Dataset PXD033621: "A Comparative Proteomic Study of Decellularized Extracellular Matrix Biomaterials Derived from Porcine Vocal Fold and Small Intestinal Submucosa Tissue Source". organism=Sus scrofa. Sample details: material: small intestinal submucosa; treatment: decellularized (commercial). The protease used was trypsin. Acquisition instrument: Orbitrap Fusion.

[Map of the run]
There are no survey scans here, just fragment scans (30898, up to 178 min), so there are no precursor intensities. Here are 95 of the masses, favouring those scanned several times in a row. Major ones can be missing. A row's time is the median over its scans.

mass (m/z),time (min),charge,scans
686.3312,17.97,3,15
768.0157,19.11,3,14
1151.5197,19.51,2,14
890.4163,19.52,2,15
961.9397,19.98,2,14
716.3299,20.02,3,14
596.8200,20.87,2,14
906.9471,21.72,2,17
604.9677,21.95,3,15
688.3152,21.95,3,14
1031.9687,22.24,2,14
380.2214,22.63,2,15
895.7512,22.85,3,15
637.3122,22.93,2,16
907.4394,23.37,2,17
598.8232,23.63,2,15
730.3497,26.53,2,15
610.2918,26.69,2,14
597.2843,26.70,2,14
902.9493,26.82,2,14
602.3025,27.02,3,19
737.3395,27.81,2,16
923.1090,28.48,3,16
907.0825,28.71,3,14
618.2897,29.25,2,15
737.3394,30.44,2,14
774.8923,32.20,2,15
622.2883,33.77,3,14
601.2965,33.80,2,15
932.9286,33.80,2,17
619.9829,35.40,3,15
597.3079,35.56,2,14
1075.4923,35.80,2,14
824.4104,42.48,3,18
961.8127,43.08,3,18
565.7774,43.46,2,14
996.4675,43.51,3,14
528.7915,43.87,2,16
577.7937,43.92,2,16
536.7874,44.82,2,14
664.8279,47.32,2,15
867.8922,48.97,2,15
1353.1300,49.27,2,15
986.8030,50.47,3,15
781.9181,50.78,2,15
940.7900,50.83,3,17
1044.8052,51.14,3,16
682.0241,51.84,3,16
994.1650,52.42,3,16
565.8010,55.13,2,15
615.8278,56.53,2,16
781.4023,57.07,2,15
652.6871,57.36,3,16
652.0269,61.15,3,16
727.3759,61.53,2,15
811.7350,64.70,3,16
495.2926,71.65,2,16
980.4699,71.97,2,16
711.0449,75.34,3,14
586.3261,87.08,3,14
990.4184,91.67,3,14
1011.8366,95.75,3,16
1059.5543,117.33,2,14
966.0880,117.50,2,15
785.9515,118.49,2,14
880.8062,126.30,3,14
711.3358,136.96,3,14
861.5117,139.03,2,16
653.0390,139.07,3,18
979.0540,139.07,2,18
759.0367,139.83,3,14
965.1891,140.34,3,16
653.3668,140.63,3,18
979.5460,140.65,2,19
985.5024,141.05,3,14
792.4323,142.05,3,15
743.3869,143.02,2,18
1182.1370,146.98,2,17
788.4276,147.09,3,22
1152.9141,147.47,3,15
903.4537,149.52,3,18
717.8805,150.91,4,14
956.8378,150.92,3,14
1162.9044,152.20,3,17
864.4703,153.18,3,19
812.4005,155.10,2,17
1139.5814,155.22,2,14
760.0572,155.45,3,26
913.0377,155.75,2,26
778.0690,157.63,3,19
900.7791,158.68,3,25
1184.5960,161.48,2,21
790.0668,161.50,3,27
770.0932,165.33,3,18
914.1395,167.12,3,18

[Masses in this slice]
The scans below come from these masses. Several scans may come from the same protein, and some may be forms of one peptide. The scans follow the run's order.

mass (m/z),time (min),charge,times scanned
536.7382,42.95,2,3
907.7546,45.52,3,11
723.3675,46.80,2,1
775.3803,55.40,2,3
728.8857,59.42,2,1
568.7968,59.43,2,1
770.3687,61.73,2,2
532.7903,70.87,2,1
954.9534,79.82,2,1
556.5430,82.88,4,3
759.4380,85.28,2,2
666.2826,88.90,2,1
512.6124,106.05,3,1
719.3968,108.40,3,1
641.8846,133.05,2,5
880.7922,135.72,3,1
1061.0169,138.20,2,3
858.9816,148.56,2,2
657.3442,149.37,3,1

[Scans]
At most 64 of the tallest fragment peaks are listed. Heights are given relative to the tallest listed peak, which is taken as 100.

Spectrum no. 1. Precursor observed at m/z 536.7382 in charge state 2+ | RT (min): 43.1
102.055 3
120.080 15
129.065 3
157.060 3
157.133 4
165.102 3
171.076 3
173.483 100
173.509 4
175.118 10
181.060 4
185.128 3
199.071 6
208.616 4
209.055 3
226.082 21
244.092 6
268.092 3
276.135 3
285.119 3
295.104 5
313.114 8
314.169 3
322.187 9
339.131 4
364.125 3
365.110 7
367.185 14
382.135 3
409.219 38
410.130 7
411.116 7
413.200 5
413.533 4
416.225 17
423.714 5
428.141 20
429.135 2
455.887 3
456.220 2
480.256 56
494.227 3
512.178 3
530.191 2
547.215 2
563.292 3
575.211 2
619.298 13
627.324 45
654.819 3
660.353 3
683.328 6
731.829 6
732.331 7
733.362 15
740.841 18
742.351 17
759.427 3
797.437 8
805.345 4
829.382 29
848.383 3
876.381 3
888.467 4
Suggested sequence: ENSDFASFR
How sure: 0.99
Protein: Histidine-rich glycoprotein (A0A8D1ISJ5)
Labelled peaks: {"a1": 102.055, "immonium F": 120.080, "y1": 175.118, "b2-H2O": 226.082, "b2": 244.092, "b3-H2O": 313.114, "y5 2+": 314.169, "y2": 322.187, "y3": 409.219, "b4-H2O": 428.141, "y4": 480.256, "b5-H2O": 575.211, "y5": 627.324, "y6": 742.351, "y7": 829.382}

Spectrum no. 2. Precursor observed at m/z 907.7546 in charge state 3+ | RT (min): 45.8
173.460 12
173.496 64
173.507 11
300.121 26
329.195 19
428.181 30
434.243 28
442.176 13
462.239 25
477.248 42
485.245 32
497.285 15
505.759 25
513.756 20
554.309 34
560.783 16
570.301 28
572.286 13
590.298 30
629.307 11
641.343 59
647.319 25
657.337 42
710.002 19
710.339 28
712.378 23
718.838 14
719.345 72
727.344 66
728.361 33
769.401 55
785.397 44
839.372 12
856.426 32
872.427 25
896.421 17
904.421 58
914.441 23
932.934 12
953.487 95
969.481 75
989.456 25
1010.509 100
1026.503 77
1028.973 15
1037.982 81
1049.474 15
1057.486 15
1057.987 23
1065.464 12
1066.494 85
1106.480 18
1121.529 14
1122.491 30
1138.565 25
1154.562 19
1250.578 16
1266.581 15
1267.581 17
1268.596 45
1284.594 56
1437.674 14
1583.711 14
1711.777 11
Suggested sequence: unidentified

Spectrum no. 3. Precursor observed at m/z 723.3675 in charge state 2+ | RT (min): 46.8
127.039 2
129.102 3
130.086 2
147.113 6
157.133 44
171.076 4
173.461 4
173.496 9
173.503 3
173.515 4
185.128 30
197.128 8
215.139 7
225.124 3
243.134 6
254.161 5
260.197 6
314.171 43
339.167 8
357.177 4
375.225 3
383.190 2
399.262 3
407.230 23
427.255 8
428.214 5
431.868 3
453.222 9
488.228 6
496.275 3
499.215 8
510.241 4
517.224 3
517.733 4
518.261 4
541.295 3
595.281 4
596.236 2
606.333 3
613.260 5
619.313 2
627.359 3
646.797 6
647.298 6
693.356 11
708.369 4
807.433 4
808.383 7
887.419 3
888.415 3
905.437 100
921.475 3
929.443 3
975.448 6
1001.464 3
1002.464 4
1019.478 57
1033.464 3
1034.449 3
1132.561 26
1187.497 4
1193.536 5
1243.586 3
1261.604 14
Suggested sequence: AIEINPDSAQPYK
How sure: 0.99
Protein: ST13 Hsp70 interacting protein (A0A8D0VB36)
Labelled peaks: {"y1-H2O": 129.102, "y1-NH3": 130.086, "y1": 147.113, "a2": 157.133, "b2": 185.128, "internal-IE-CO": 215.139, "internal-IE-H2O": 225.124, "internal-IE": 243.134, "b3": 314.171, "internal-EIN-H2O": 339.167, "internal-EIN": 357.177, "a4": 399.262, "y3": 407.230, "b4": 427.255, "y8 2+": 453.222, "internal-PDSAQ": 499.215, "y9 2+": 510.241, "y4-NH3": 518.261, "b5": 541.295, "y6": 693.356, "y7": 808.383, "y8-H2O": 887.419, "y8-NH3": 888.415, "y8": 905.437, "y9-H2O": 1001.464, "y9": 1019.478, "y10": 1132.561, "y11-H2O": 1243.586, "y11": 1261.604}

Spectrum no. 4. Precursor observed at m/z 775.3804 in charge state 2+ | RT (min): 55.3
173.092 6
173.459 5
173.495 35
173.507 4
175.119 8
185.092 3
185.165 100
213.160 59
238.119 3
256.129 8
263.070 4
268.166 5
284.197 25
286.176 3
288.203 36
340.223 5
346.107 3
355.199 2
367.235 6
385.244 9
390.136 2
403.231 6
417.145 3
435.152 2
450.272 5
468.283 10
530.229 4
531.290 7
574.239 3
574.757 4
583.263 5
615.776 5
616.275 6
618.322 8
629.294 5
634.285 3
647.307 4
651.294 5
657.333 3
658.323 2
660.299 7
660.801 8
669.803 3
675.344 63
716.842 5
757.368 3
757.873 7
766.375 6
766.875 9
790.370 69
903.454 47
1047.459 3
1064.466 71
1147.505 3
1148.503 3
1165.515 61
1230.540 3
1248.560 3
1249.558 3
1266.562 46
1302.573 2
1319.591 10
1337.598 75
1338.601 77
Suggested sequence: VIATTC[Carboxymethyl]LDGSQDLR
How sure: 0.99
Protein: Histidine-rich glycoprotein (A0A8D1ISJ5)
Labelled peaks: {"internal-AT": 173.092, "y1": 175.119, "a2": 185.165, "b2": 213.160, "internal-TC[Carboxymethyl]": 263.070, "internal-IAT-H2O": 268.166, "b3": 284.197, "internal-IAT": 286.176, "y2": 288.203, "b4-H2O": 367.235, "b4": 385.244, "internal-C[Carboxymethyl]LD": 390.136, "y3": 403.231, "internal-ATTC[Carboxymethyl]": 435.152, "b5-H2O": 468.283, "y4": 531.290, "y10 2+": 583.263, "y5": 618.322, "b6-H2O": 629.294, "b6": 647.307, "y6-H2O": 657.333, "y12-H2O 2+": 660.299, "y12-H2O 2+ M+1": 660.801, "y6": 675.344, "y13-H2O 2+": 716.842, "p-H2O 2+": 766.375, "p-H2O 2+ M+1": 766.875, "y7": 790.370, "y8": 903.454, "y9": 1064.466, "y10-H2O": 1147.505, "y10-H2O M+1": 1148.503, "y10": 1165.515, "y11-H2O": 1248.560, "y11-H2O M+1": 1249.558, "y11": 1266.562, "y12-H2O": 1319.591, "y12": 1337.598, "y12 M+1": 1338.601}

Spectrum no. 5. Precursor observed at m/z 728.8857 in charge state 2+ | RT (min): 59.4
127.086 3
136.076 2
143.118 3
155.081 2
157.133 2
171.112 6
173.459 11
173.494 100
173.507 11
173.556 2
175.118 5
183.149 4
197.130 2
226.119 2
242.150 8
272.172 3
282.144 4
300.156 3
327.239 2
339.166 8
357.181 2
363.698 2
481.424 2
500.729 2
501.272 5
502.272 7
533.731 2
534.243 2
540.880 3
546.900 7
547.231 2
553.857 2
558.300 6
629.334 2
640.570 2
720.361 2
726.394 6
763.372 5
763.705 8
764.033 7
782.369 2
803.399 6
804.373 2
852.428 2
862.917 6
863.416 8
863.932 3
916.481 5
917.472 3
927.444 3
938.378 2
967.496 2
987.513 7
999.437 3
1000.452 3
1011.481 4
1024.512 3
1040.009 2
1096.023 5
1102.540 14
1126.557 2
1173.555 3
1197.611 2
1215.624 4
Suggested sequence: VAAIDALNN[Deamidated]GELQK
How sure: 0.70
Close rivals: VAAIDALN[Deamidated]NGELQK [0.15]
The fragments leave the site open.
Protein: ST13 Hsp70 interacting protein (A0A8D0VB36)
Labelled peaks for the first candidate: {"a2": 143.118, "b2": 171.112, "b3": 242.150, "y7": 803.399, "y8": 916.481, "y9": 987.513, "y10": 1102.540, "y11-H2O": 1197.611, "y11": 1215.624}

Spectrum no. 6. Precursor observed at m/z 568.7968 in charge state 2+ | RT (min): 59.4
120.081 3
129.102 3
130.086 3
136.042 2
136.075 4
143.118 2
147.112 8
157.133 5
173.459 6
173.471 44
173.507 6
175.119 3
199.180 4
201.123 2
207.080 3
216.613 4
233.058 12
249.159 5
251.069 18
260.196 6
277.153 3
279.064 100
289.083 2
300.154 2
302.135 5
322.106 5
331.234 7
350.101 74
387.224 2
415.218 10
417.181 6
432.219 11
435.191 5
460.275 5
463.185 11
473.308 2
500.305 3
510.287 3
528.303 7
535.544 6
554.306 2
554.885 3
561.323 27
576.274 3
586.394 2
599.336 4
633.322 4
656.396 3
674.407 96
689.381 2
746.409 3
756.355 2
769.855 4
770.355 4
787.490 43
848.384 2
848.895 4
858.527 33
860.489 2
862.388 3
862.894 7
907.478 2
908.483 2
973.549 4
Suggested sequence: M[Dioxidation]DAILTEAIK
How sure: 0.90
Protein: Heterochromatin protein 1-binding protein 3 (HP1BP3, A0A8D1JHF8)
Labelled peaks: {"y1-H2O": 129.102, "y1-NH3": 130.086, "a1": 136.042, "y1": 147.112, "a2": 251.069, "y2": 260.196, "b2": 279.064, "internal-DAI": 300.154, "internal-TEA": 302.135, "a3": 322.106, "y3": 331.234, "b3": 350.101, "internal-LTEA": 415.218, "a4": 435.191, "y4": 460.275, "b4": 463.185, "y5": 561.323, "b5": 576.274, "y6-H2O": 656.396, "y6": 674.407, "y7": 787.490, "y8": 858.527, "y9": 973.549}

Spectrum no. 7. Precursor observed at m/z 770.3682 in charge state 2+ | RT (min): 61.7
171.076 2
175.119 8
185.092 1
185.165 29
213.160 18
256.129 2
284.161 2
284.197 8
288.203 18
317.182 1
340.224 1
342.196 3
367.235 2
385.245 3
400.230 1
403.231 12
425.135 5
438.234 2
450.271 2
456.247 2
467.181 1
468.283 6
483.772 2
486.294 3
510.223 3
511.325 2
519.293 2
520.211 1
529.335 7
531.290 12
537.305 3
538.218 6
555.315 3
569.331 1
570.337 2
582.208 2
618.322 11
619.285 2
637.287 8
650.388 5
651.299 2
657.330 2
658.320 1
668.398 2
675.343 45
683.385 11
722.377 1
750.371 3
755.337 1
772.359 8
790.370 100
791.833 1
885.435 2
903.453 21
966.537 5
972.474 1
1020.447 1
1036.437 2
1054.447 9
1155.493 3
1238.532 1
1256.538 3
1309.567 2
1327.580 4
Compared with scan 4, this peptide measures about 10.02 Da lighter. Recurring here: scan 4's y1, y2, y3, y4, y5, y6, y7 and y8. Shifted by that mass: scan 4's b6 to 637.287, y9 to 1054.447, y10 to 1155.493, y11 to 1256.538, y12 to 1327.580.
Suggested sequence: VIATTC[Trioxidation]LDGSQDLR
How sure: 0.90
Protein: Histidine-rich glycoprotein (A0A8D1ISJ5)
Labelled peaks: {"y1": 175.119, "a2": 185.165, "b2": 213.160, "b3": 284.197, "y2": 288.203, "b4-H2O": 367.235, "b4": 385.245, "y3": 403.231, "internal-ATTC[Trioxidation]": 425.135, "internal-TTC[Trioxidation]L": 467.181, "b5-H2O": 468.283, "b5": 486.294, "y4": 531.290, "y5": 618.322, "b6": 637.287, "y6-H2O": 657.330, "y6-NH3": 658.320, "y6": 675.343, "a7": 722.377, "b7": 750.371, "y7-H2O": 772.359, "y7": 790.370, "y8-H2O": 885.435, "y8": 903.453, "y9-H2O": 1036.437, "y9": 1054.447, "y10": 1155.493, "y11-H2O": 1238.532, "y11": 1256.538, "y12-H2O": 1309.567, "y12": 1327.580}

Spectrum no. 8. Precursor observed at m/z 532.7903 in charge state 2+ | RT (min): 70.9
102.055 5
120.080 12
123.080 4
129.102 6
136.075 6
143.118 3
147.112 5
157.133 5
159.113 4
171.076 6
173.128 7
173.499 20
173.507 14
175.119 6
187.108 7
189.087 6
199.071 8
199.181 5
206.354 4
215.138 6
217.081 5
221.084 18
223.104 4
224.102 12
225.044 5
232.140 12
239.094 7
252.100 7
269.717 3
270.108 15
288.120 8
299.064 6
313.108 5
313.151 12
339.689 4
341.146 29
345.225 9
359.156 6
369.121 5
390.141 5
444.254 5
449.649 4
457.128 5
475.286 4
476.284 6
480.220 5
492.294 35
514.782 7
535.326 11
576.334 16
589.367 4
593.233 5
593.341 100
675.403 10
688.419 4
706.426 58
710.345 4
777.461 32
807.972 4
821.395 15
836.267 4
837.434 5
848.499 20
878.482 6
Suggested sequence: ESAALTFLGR
How sure: 0.99
Protein: Angiotensinogen (A0A8D0SIG4)
Labelled peaks: {"a1": 102.055, "immonium F": 120.080, "y1": 175.119, "a2": 189.087, "b2-H2O": 199.071, "internal-LT": 215.138, "b2": 217.081, "y2": 232.140, "b3-H2O": 270.108, "b3": 288.120, "b4-H2O": 341.146, "y3": 345.225, "b4": 359.156, "y4": 492.294, "y5": 593.341, "y6-H2O": 688.419, "y6": 706.426, "y7": 777.461, "y8": 848.499}

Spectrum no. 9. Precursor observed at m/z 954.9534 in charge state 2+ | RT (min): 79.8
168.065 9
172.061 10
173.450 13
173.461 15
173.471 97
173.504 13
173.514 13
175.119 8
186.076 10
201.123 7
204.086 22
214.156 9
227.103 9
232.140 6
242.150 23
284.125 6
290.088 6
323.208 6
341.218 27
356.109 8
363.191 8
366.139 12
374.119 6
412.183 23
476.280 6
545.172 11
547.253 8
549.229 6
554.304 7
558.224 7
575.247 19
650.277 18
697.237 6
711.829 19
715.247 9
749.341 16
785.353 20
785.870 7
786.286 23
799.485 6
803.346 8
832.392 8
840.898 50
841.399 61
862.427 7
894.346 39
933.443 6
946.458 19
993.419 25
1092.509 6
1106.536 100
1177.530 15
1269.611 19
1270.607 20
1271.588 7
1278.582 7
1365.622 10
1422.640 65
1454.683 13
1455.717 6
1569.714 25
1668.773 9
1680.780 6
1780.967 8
Suggested sequence: EVPEGQYPFIVTSDDGR
How sure: 0.99
Protein: 5'-nucleotidase (NT5E, A0A8D0X3A8)
Labelled peaks: {"y1": 175.119, "a2": 201.123, "y2": 232.140, "internal-PEG": 284.125, "internal-PEGQ": 412.183, "y5": 549.229, "internal-PEGQY": 575.247, "y6": 650.277, "y7": 749.341, "b7-H2O": 785.353, "b7": 803.346, "y15-NH3 2+": 832.392, "y15 2+": 840.898, "y15 2+ M+1": 841.399, "y8": 862.427, "y10": 1106.536, "y11": 1269.611, "y11 M+1": 1270.607, "y13": 1454.683, "y15": 1680.780}

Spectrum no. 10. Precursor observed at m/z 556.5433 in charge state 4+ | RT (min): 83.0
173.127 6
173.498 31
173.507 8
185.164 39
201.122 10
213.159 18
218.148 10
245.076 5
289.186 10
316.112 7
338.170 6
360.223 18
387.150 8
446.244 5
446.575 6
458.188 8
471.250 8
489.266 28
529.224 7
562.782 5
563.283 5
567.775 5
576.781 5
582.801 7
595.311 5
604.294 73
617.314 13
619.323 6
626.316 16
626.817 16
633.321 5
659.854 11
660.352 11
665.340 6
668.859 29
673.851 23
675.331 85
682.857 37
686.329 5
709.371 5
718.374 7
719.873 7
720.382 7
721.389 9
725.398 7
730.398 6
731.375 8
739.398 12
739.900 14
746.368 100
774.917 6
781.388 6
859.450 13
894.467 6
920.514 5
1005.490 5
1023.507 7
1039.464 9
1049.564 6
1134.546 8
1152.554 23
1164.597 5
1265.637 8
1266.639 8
Suggested sequence: VLEELHKAEDSLLAADEAAAK
How sure: 0.99
Protein: Tropomyosin alpha-4 chain (TPM1, A0A4X1TY88)
Labelled peaks: {"a2": 185.164, "y2-NH3": 201.122, "b2": 213.159, "y2": 218.148, "internal-ED": 245.076, "y3": 289.186, "internal-AED": 316.112, "y7 2+": 338.170, "y4": 360.223, "internal-AADE": 387.150, "b4": 471.250, "y5": 489.266, "b10 2+": 582.801, "y6": 604.294, "b11-H2O 2+": 617.314, "b11 2+": 626.316, "b11 2+ M+1": 626.817, "b12-H2O 2+": 673.851, "y7": 675.331, "b12 2+": 682.857, "b6": 721.389, "b13-H2O 2+": 730.398, "b13 2+": 739.398, "b13 2+ M+1": 739.900, "y8": 746.368, "b14 2+": 774.917, "y9": 859.450, "b8": 920.514, "b9": 1049.564, "b10": 1164.597}

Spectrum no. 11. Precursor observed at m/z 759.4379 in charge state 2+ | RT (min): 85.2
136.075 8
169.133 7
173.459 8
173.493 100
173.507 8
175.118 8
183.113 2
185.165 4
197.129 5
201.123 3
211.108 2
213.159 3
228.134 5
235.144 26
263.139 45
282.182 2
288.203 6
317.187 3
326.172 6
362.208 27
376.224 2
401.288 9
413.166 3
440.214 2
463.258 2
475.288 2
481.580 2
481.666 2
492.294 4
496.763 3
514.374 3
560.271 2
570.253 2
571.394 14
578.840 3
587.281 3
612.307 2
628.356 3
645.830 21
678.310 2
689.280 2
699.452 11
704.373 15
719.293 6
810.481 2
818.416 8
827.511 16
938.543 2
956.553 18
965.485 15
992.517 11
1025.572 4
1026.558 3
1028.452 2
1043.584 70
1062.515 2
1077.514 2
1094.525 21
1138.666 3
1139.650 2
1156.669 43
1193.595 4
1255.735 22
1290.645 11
Suggested sequence: VYVLSEQQGLLLR
How sure: 0.99
Protein: Major vault protein (MVP, A0A4X1TW99)
Labelled peaks: {"immonium Y": 136.075, "y1": 175.118, "internal-LS-H2O": 183.113, "internal-VL-CO": 185.165, "internal-LS": 201.123, "internal-VL": 213.159, "a2": 235.144, "b2": 263.139, "y2": 288.203, "b3": 362.208, "internal-YVL": 376.224, "y3": 401.288, "internal-YVLS": 463.258, "b4": 475.288, "y4": 514.374, "y5": 571.394, "y10 2+": 578.840, "y6": 699.452, "y7-NH3": 810.481, "y7": 827.511, "y8-H2O": 938.543, "y8": 956.553, "y9-H2O": 1025.572, "y9-NH3": 1026.558, "y9": 1043.584, "y10-H2O": 1138.666, "y10-NH3": 1139.650, "y10": 1156.669, "y11": 1255.735}

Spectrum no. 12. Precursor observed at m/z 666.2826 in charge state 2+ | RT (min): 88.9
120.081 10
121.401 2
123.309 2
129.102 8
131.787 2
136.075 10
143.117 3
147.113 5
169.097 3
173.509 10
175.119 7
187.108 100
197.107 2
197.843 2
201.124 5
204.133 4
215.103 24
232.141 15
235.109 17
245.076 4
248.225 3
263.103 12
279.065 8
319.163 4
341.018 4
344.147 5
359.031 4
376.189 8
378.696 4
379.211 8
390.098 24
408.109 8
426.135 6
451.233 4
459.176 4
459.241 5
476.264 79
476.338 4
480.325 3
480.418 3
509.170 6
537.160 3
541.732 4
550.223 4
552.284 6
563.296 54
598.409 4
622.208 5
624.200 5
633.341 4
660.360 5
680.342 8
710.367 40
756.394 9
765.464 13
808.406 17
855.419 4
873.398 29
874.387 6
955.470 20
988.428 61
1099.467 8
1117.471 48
Suggested sequence: DVEDM[Dioxidation]FSPFGR
How sure: 0.90
Protein: ELAV-like protein (ELAVL1, A0A8D1MVT4)
Labelled peaks: {"immonium F": 120.081, "y1": 175.119, "a2": 187.108, "b2": 215.103, "y2": 232.141, "internal-FS": 235.109, "internal-ED": 245.076, "internal-DM[Dioxidation]": 279.065, "b3": 344.147, "y3": 379.211, "internal-EDM[Dioxidation]-H2O": 390.098, "internal-EDM[Dioxidation]": 408.109, "internal-DM[Dioxidation]F": 426.135, "b4": 459.176, "y4-NH3": 459.241, "y4": 476.264, "y5": 563.296, "b5": 622.208, "y6": 710.367, "y7": 873.398, "y8": 988.428, "y9-H2O": 1099.467, "y9": 1117.471}

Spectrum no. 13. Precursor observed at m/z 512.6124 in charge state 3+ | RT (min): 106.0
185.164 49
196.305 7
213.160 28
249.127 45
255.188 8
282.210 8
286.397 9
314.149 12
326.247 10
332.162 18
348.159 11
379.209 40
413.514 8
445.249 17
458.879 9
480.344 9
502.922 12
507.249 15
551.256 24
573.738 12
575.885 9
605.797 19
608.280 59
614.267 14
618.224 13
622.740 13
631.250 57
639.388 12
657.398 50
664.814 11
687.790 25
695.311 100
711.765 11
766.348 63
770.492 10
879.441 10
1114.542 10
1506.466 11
Suggested sequence: VILPSFLASGGDGFR
How sure: 0.99
Protein: 5'-nucleotidase (NT5E, A0A8D0X3A8)
Labelled peaks: {"a2": 185.164, "b2": 213.160, "internal-PSF-H2O": 314.149, "b3": 326.247, "internal-PSF": 332.162, "y7 2+": 348.159, "y3": 379.209, "y5": 551.256, "y12 2+": 605.797, "y6": 608.280, "b6-H2O": 639.388, "b6": 657.398, "y7": 695.311, "y8": 766.348}

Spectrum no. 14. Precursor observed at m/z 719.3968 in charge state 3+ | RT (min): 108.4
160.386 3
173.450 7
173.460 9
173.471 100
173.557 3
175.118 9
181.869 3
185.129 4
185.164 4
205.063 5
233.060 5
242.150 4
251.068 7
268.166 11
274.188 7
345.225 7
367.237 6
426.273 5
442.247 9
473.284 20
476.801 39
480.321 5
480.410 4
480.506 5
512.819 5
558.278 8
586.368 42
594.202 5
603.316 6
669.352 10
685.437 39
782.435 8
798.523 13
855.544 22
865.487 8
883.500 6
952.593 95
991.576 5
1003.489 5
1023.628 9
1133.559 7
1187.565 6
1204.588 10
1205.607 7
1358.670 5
Suggested sequence: LALQQDLTSM[Dioxidation]APGLVIQAVR
How sure: 0.85
Protein: Erlin (ERLIN2, A0A5G2QQ72)
Labelled peaks: {"y1": 175.118, "b2": 185.129, "internal-SM[Dioxidation]-H2O": 233.060, "internal-LQ": 242.150, "internal-SM[Dioxidation]": 251.068, "internal-PGL": 268.166, "y2": 274.188, "y3": 345.225, "internal-PGLV": 367.237, "b4": 426.273, "y4": 473.284, "y9 2+": 476.801, "internal-PGLVI": 480.321, "y5": 586.368, "b6": 669.352, "y6": 685.437, "b7": 782.435, "y7": 798.523, "y8": 855.544, "b8-H2O": 865.487, "b8": 883.500, "y9": 952.593, "y10": 1023.628, "b10": 1133.559, "b11-NH3": 1187.565, "b11": 1204.588, "b13": 1358.670}

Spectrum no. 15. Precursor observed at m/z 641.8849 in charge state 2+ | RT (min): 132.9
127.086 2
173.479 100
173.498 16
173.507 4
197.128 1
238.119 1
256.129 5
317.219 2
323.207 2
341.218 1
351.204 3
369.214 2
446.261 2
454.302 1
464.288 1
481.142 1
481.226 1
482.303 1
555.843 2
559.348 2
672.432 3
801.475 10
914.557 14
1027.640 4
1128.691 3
Suggested sequence: GPTLIELLEGLK
How sure: 0.99
Protein: a variant or close relative of Serpin domain-containing protein (A0A8D0S8K0)
Labelled peaks: {"a2": 127.086, "b3-H2O": 238.119, "b3": 256.129, "y3": 317.219, "a4": 341.218, "b4-H2O": 351.204, "b4": 369.214, "y4": 446.261, "a5": 454.302, "b5-H2O": 464.288, "b5": 482.303, "y10-H2O 2+": 555.843, "y5": 559.348, "y6": 672.432, "y7": 801.475, "y8": 914.557, "y9": 1027.640, "y10": 1128.691}

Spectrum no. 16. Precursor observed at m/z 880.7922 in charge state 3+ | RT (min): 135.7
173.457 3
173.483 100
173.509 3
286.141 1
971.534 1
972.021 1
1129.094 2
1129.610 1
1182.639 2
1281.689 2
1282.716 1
Suggested sequence: N[Deamidated]GLVSDLGIFDQVVSTGGGGHVELLR
How sure: 0.60
Protein: Polyunsaturated fatty acid lipoxygenase ALOX15 (ALOX15, P16469), if the peptide is right
Labelled peaks: {"b3": 286.141, "y12": 1182.639, "y13": 1281.689}

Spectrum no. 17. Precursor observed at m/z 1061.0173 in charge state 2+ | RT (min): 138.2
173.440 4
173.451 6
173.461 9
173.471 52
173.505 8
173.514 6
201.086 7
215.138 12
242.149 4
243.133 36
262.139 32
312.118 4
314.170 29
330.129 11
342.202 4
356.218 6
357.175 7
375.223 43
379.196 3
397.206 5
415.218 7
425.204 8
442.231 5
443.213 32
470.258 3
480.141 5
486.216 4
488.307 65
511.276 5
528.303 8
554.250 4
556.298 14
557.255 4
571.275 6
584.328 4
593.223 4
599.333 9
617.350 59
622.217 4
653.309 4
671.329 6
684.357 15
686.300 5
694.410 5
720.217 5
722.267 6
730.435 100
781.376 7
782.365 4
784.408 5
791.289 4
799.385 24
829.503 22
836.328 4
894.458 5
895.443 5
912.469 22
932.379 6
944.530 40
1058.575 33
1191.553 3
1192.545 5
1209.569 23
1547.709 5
Suggested sequence: IEAELQDIC[Trioxidation]NDVLELLDK
How sure: 0.90
Protein: 14-3-3 protein beta/alpha (A0A480LG53)
Labelled peaks: {"internal-EA": 201.086, "a2": 215.138, "internal-LQ": 242.149, "b2": 243.133, "y2": 262.139, "internal-EAE-H2O": 312.118, "b3": 314.170, "internal-EAE": 330.129, "internal-VLE": 342.202, "internal-LEL": 356.218, "internal-LQD": 357.175, "y3": 375.223, "a4": 415.218, "b4-H2O": 425.204, "internal-AELQ": 442.231, "b4": 443.213, "internal-LQDI": 470.258, "internal-C[Trioxidation]NDV": 480.141, "internal-ELQD": 486.216, "y4": 488.307, "a5": 528.303, "b5": 556.298, "y5": 617.350, "y11-NH3 2+": 653.309, "b6": 684.357, "y6": 730.435, "b7-H2O": 781.376, "b7": 799.385, "y7": 829.503, "b8-H2O": 894.458, "b8-NH3": 895.443, "b8": 912.469, "y8": 944.530, "y9": 1058.575, "y10-H2O": 1191.553, "y10-NH3": 1192.545, "y10": 1209.569}

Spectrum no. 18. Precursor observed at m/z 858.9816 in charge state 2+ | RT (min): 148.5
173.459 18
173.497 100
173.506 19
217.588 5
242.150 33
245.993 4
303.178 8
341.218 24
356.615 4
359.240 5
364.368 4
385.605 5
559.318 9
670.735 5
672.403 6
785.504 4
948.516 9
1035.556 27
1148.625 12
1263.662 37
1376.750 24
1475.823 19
Suggested sequence: IQVIDISM[Dioxidation]ILAEAIR
How sure: 0.90
Protein: Ribose-phosphate pyrophosphokinase 1 (A0A4X1W5D4)
Labelled peaks: {"b2": 242.150, "b3": 341.218, "y3": 359.240, "y5": 559.318, "y6": 672.403, "y8": 948.516, "y9": 1035.556, "y10": 1148.625, "y11": 1263.662, "y12": 1376.750, "y13": 1475.823}

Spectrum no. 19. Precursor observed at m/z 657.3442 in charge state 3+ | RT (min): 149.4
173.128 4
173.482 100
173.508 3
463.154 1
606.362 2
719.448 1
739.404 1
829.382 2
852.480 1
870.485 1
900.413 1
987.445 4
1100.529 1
Suggested sequence: SIVSELAGLLSAM[Dioxidation]EYVQK
How sure: 0.35
Protein: Signal transducer and activator of transcription 3 (STAT3, Q19S50), if the peptide is right
Labelled peaks: {"a2": 173.128, "b8-H2O": 739.404, "y6": 829.382, "b9-H2O": 852.480, "b9": 870.485, "y7": 900.413, "y8": 987.445, "y9": 1100.529}

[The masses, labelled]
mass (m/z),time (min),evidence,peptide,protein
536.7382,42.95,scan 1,ENSDFASFR,Histidine-rich glycoprotein (A0A8D1ISJ5)
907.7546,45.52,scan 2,unknown,-
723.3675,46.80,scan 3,AIEINPDSAQPYK,ST13 Hsp70 interacting protein (A0A8D0VB36)
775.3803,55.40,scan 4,VIATTC[Carboxymethyl]LDGSQDLR,Histidine-rich glycoprotein (A0A8D1ISJ5)
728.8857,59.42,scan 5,VAAIDALNN[Deamidated]GELQK (site uncertain),ST13 Hsp70 interacting protein (A0A8D0VB36)
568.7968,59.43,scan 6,M[Dioxidation]DAILTEAIK,HP1BP3
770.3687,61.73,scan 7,VIATTC[Trioxidation]LDGSQDLR,Histidine-rich glycoprotein (A0A8D1ISJ5)
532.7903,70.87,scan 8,ESAALTFLGR,Angiotensinogen (A0A8D0SIG4)
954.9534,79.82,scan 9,EVPEGQYPFIVTSDDGR,NT5E
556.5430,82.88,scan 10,VLEELHKAEDSLLAADEAAAK,TPM1
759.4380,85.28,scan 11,VYVLSEQQGLLLR,MVP
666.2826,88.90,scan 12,DVEDM[Dioxidation]FSPFGR,ELAVL1
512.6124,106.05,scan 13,VILPSFLASGGDGFR,NT5E
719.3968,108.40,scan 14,LALQQDLTSM[Dioxidation]APGLVIQAVR,ERLIN2
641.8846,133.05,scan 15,GPTLIELLEGLK,a variant or close relative of Serpin domain-containing protein (A0A8D0S8K0)
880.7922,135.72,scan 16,N[Deamidated]GLVSDLGIFDQVVSTGGGGHVELLR (uncertain),"ALOX15, if the peptide is right"
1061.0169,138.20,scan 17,IEAELQDIC[Trioxidation]NDVLELLDK,14-3-3 protein beta/alpha (A0A480LG53)
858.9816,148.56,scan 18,IQVIDISM[Dioxidation]ILAEAIR,Ribose-phosphate pyrophosphokinase 1 (A0A4X1W5D4)
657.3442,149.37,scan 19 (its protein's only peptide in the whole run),SIVSELAGLLSAM[Dioxidation]EYVQK (only a guess),"STAT3, if the peptide is right (rests on one peptide)"

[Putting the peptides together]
- Scans 1, 4 and 7: 2 peptides of Histidine-rich glycoprotein (A0A8D1ISJ5). These scans cover residues 110-123 and 171-179 of its 561 residues.
- Scans 3 and 5: 2 peptides of ST13 Hsp70 interacting protein (A0A8D0VB36). These scans cover residues 148-161 and 203-215 of its 398 residues.
- Scans 9 and 13: 2 peptides of 5'-nucleotidase (NT5E, A0A8D0X3A8). These scans cover residues 257-273 and 495-509 of its 574 residues.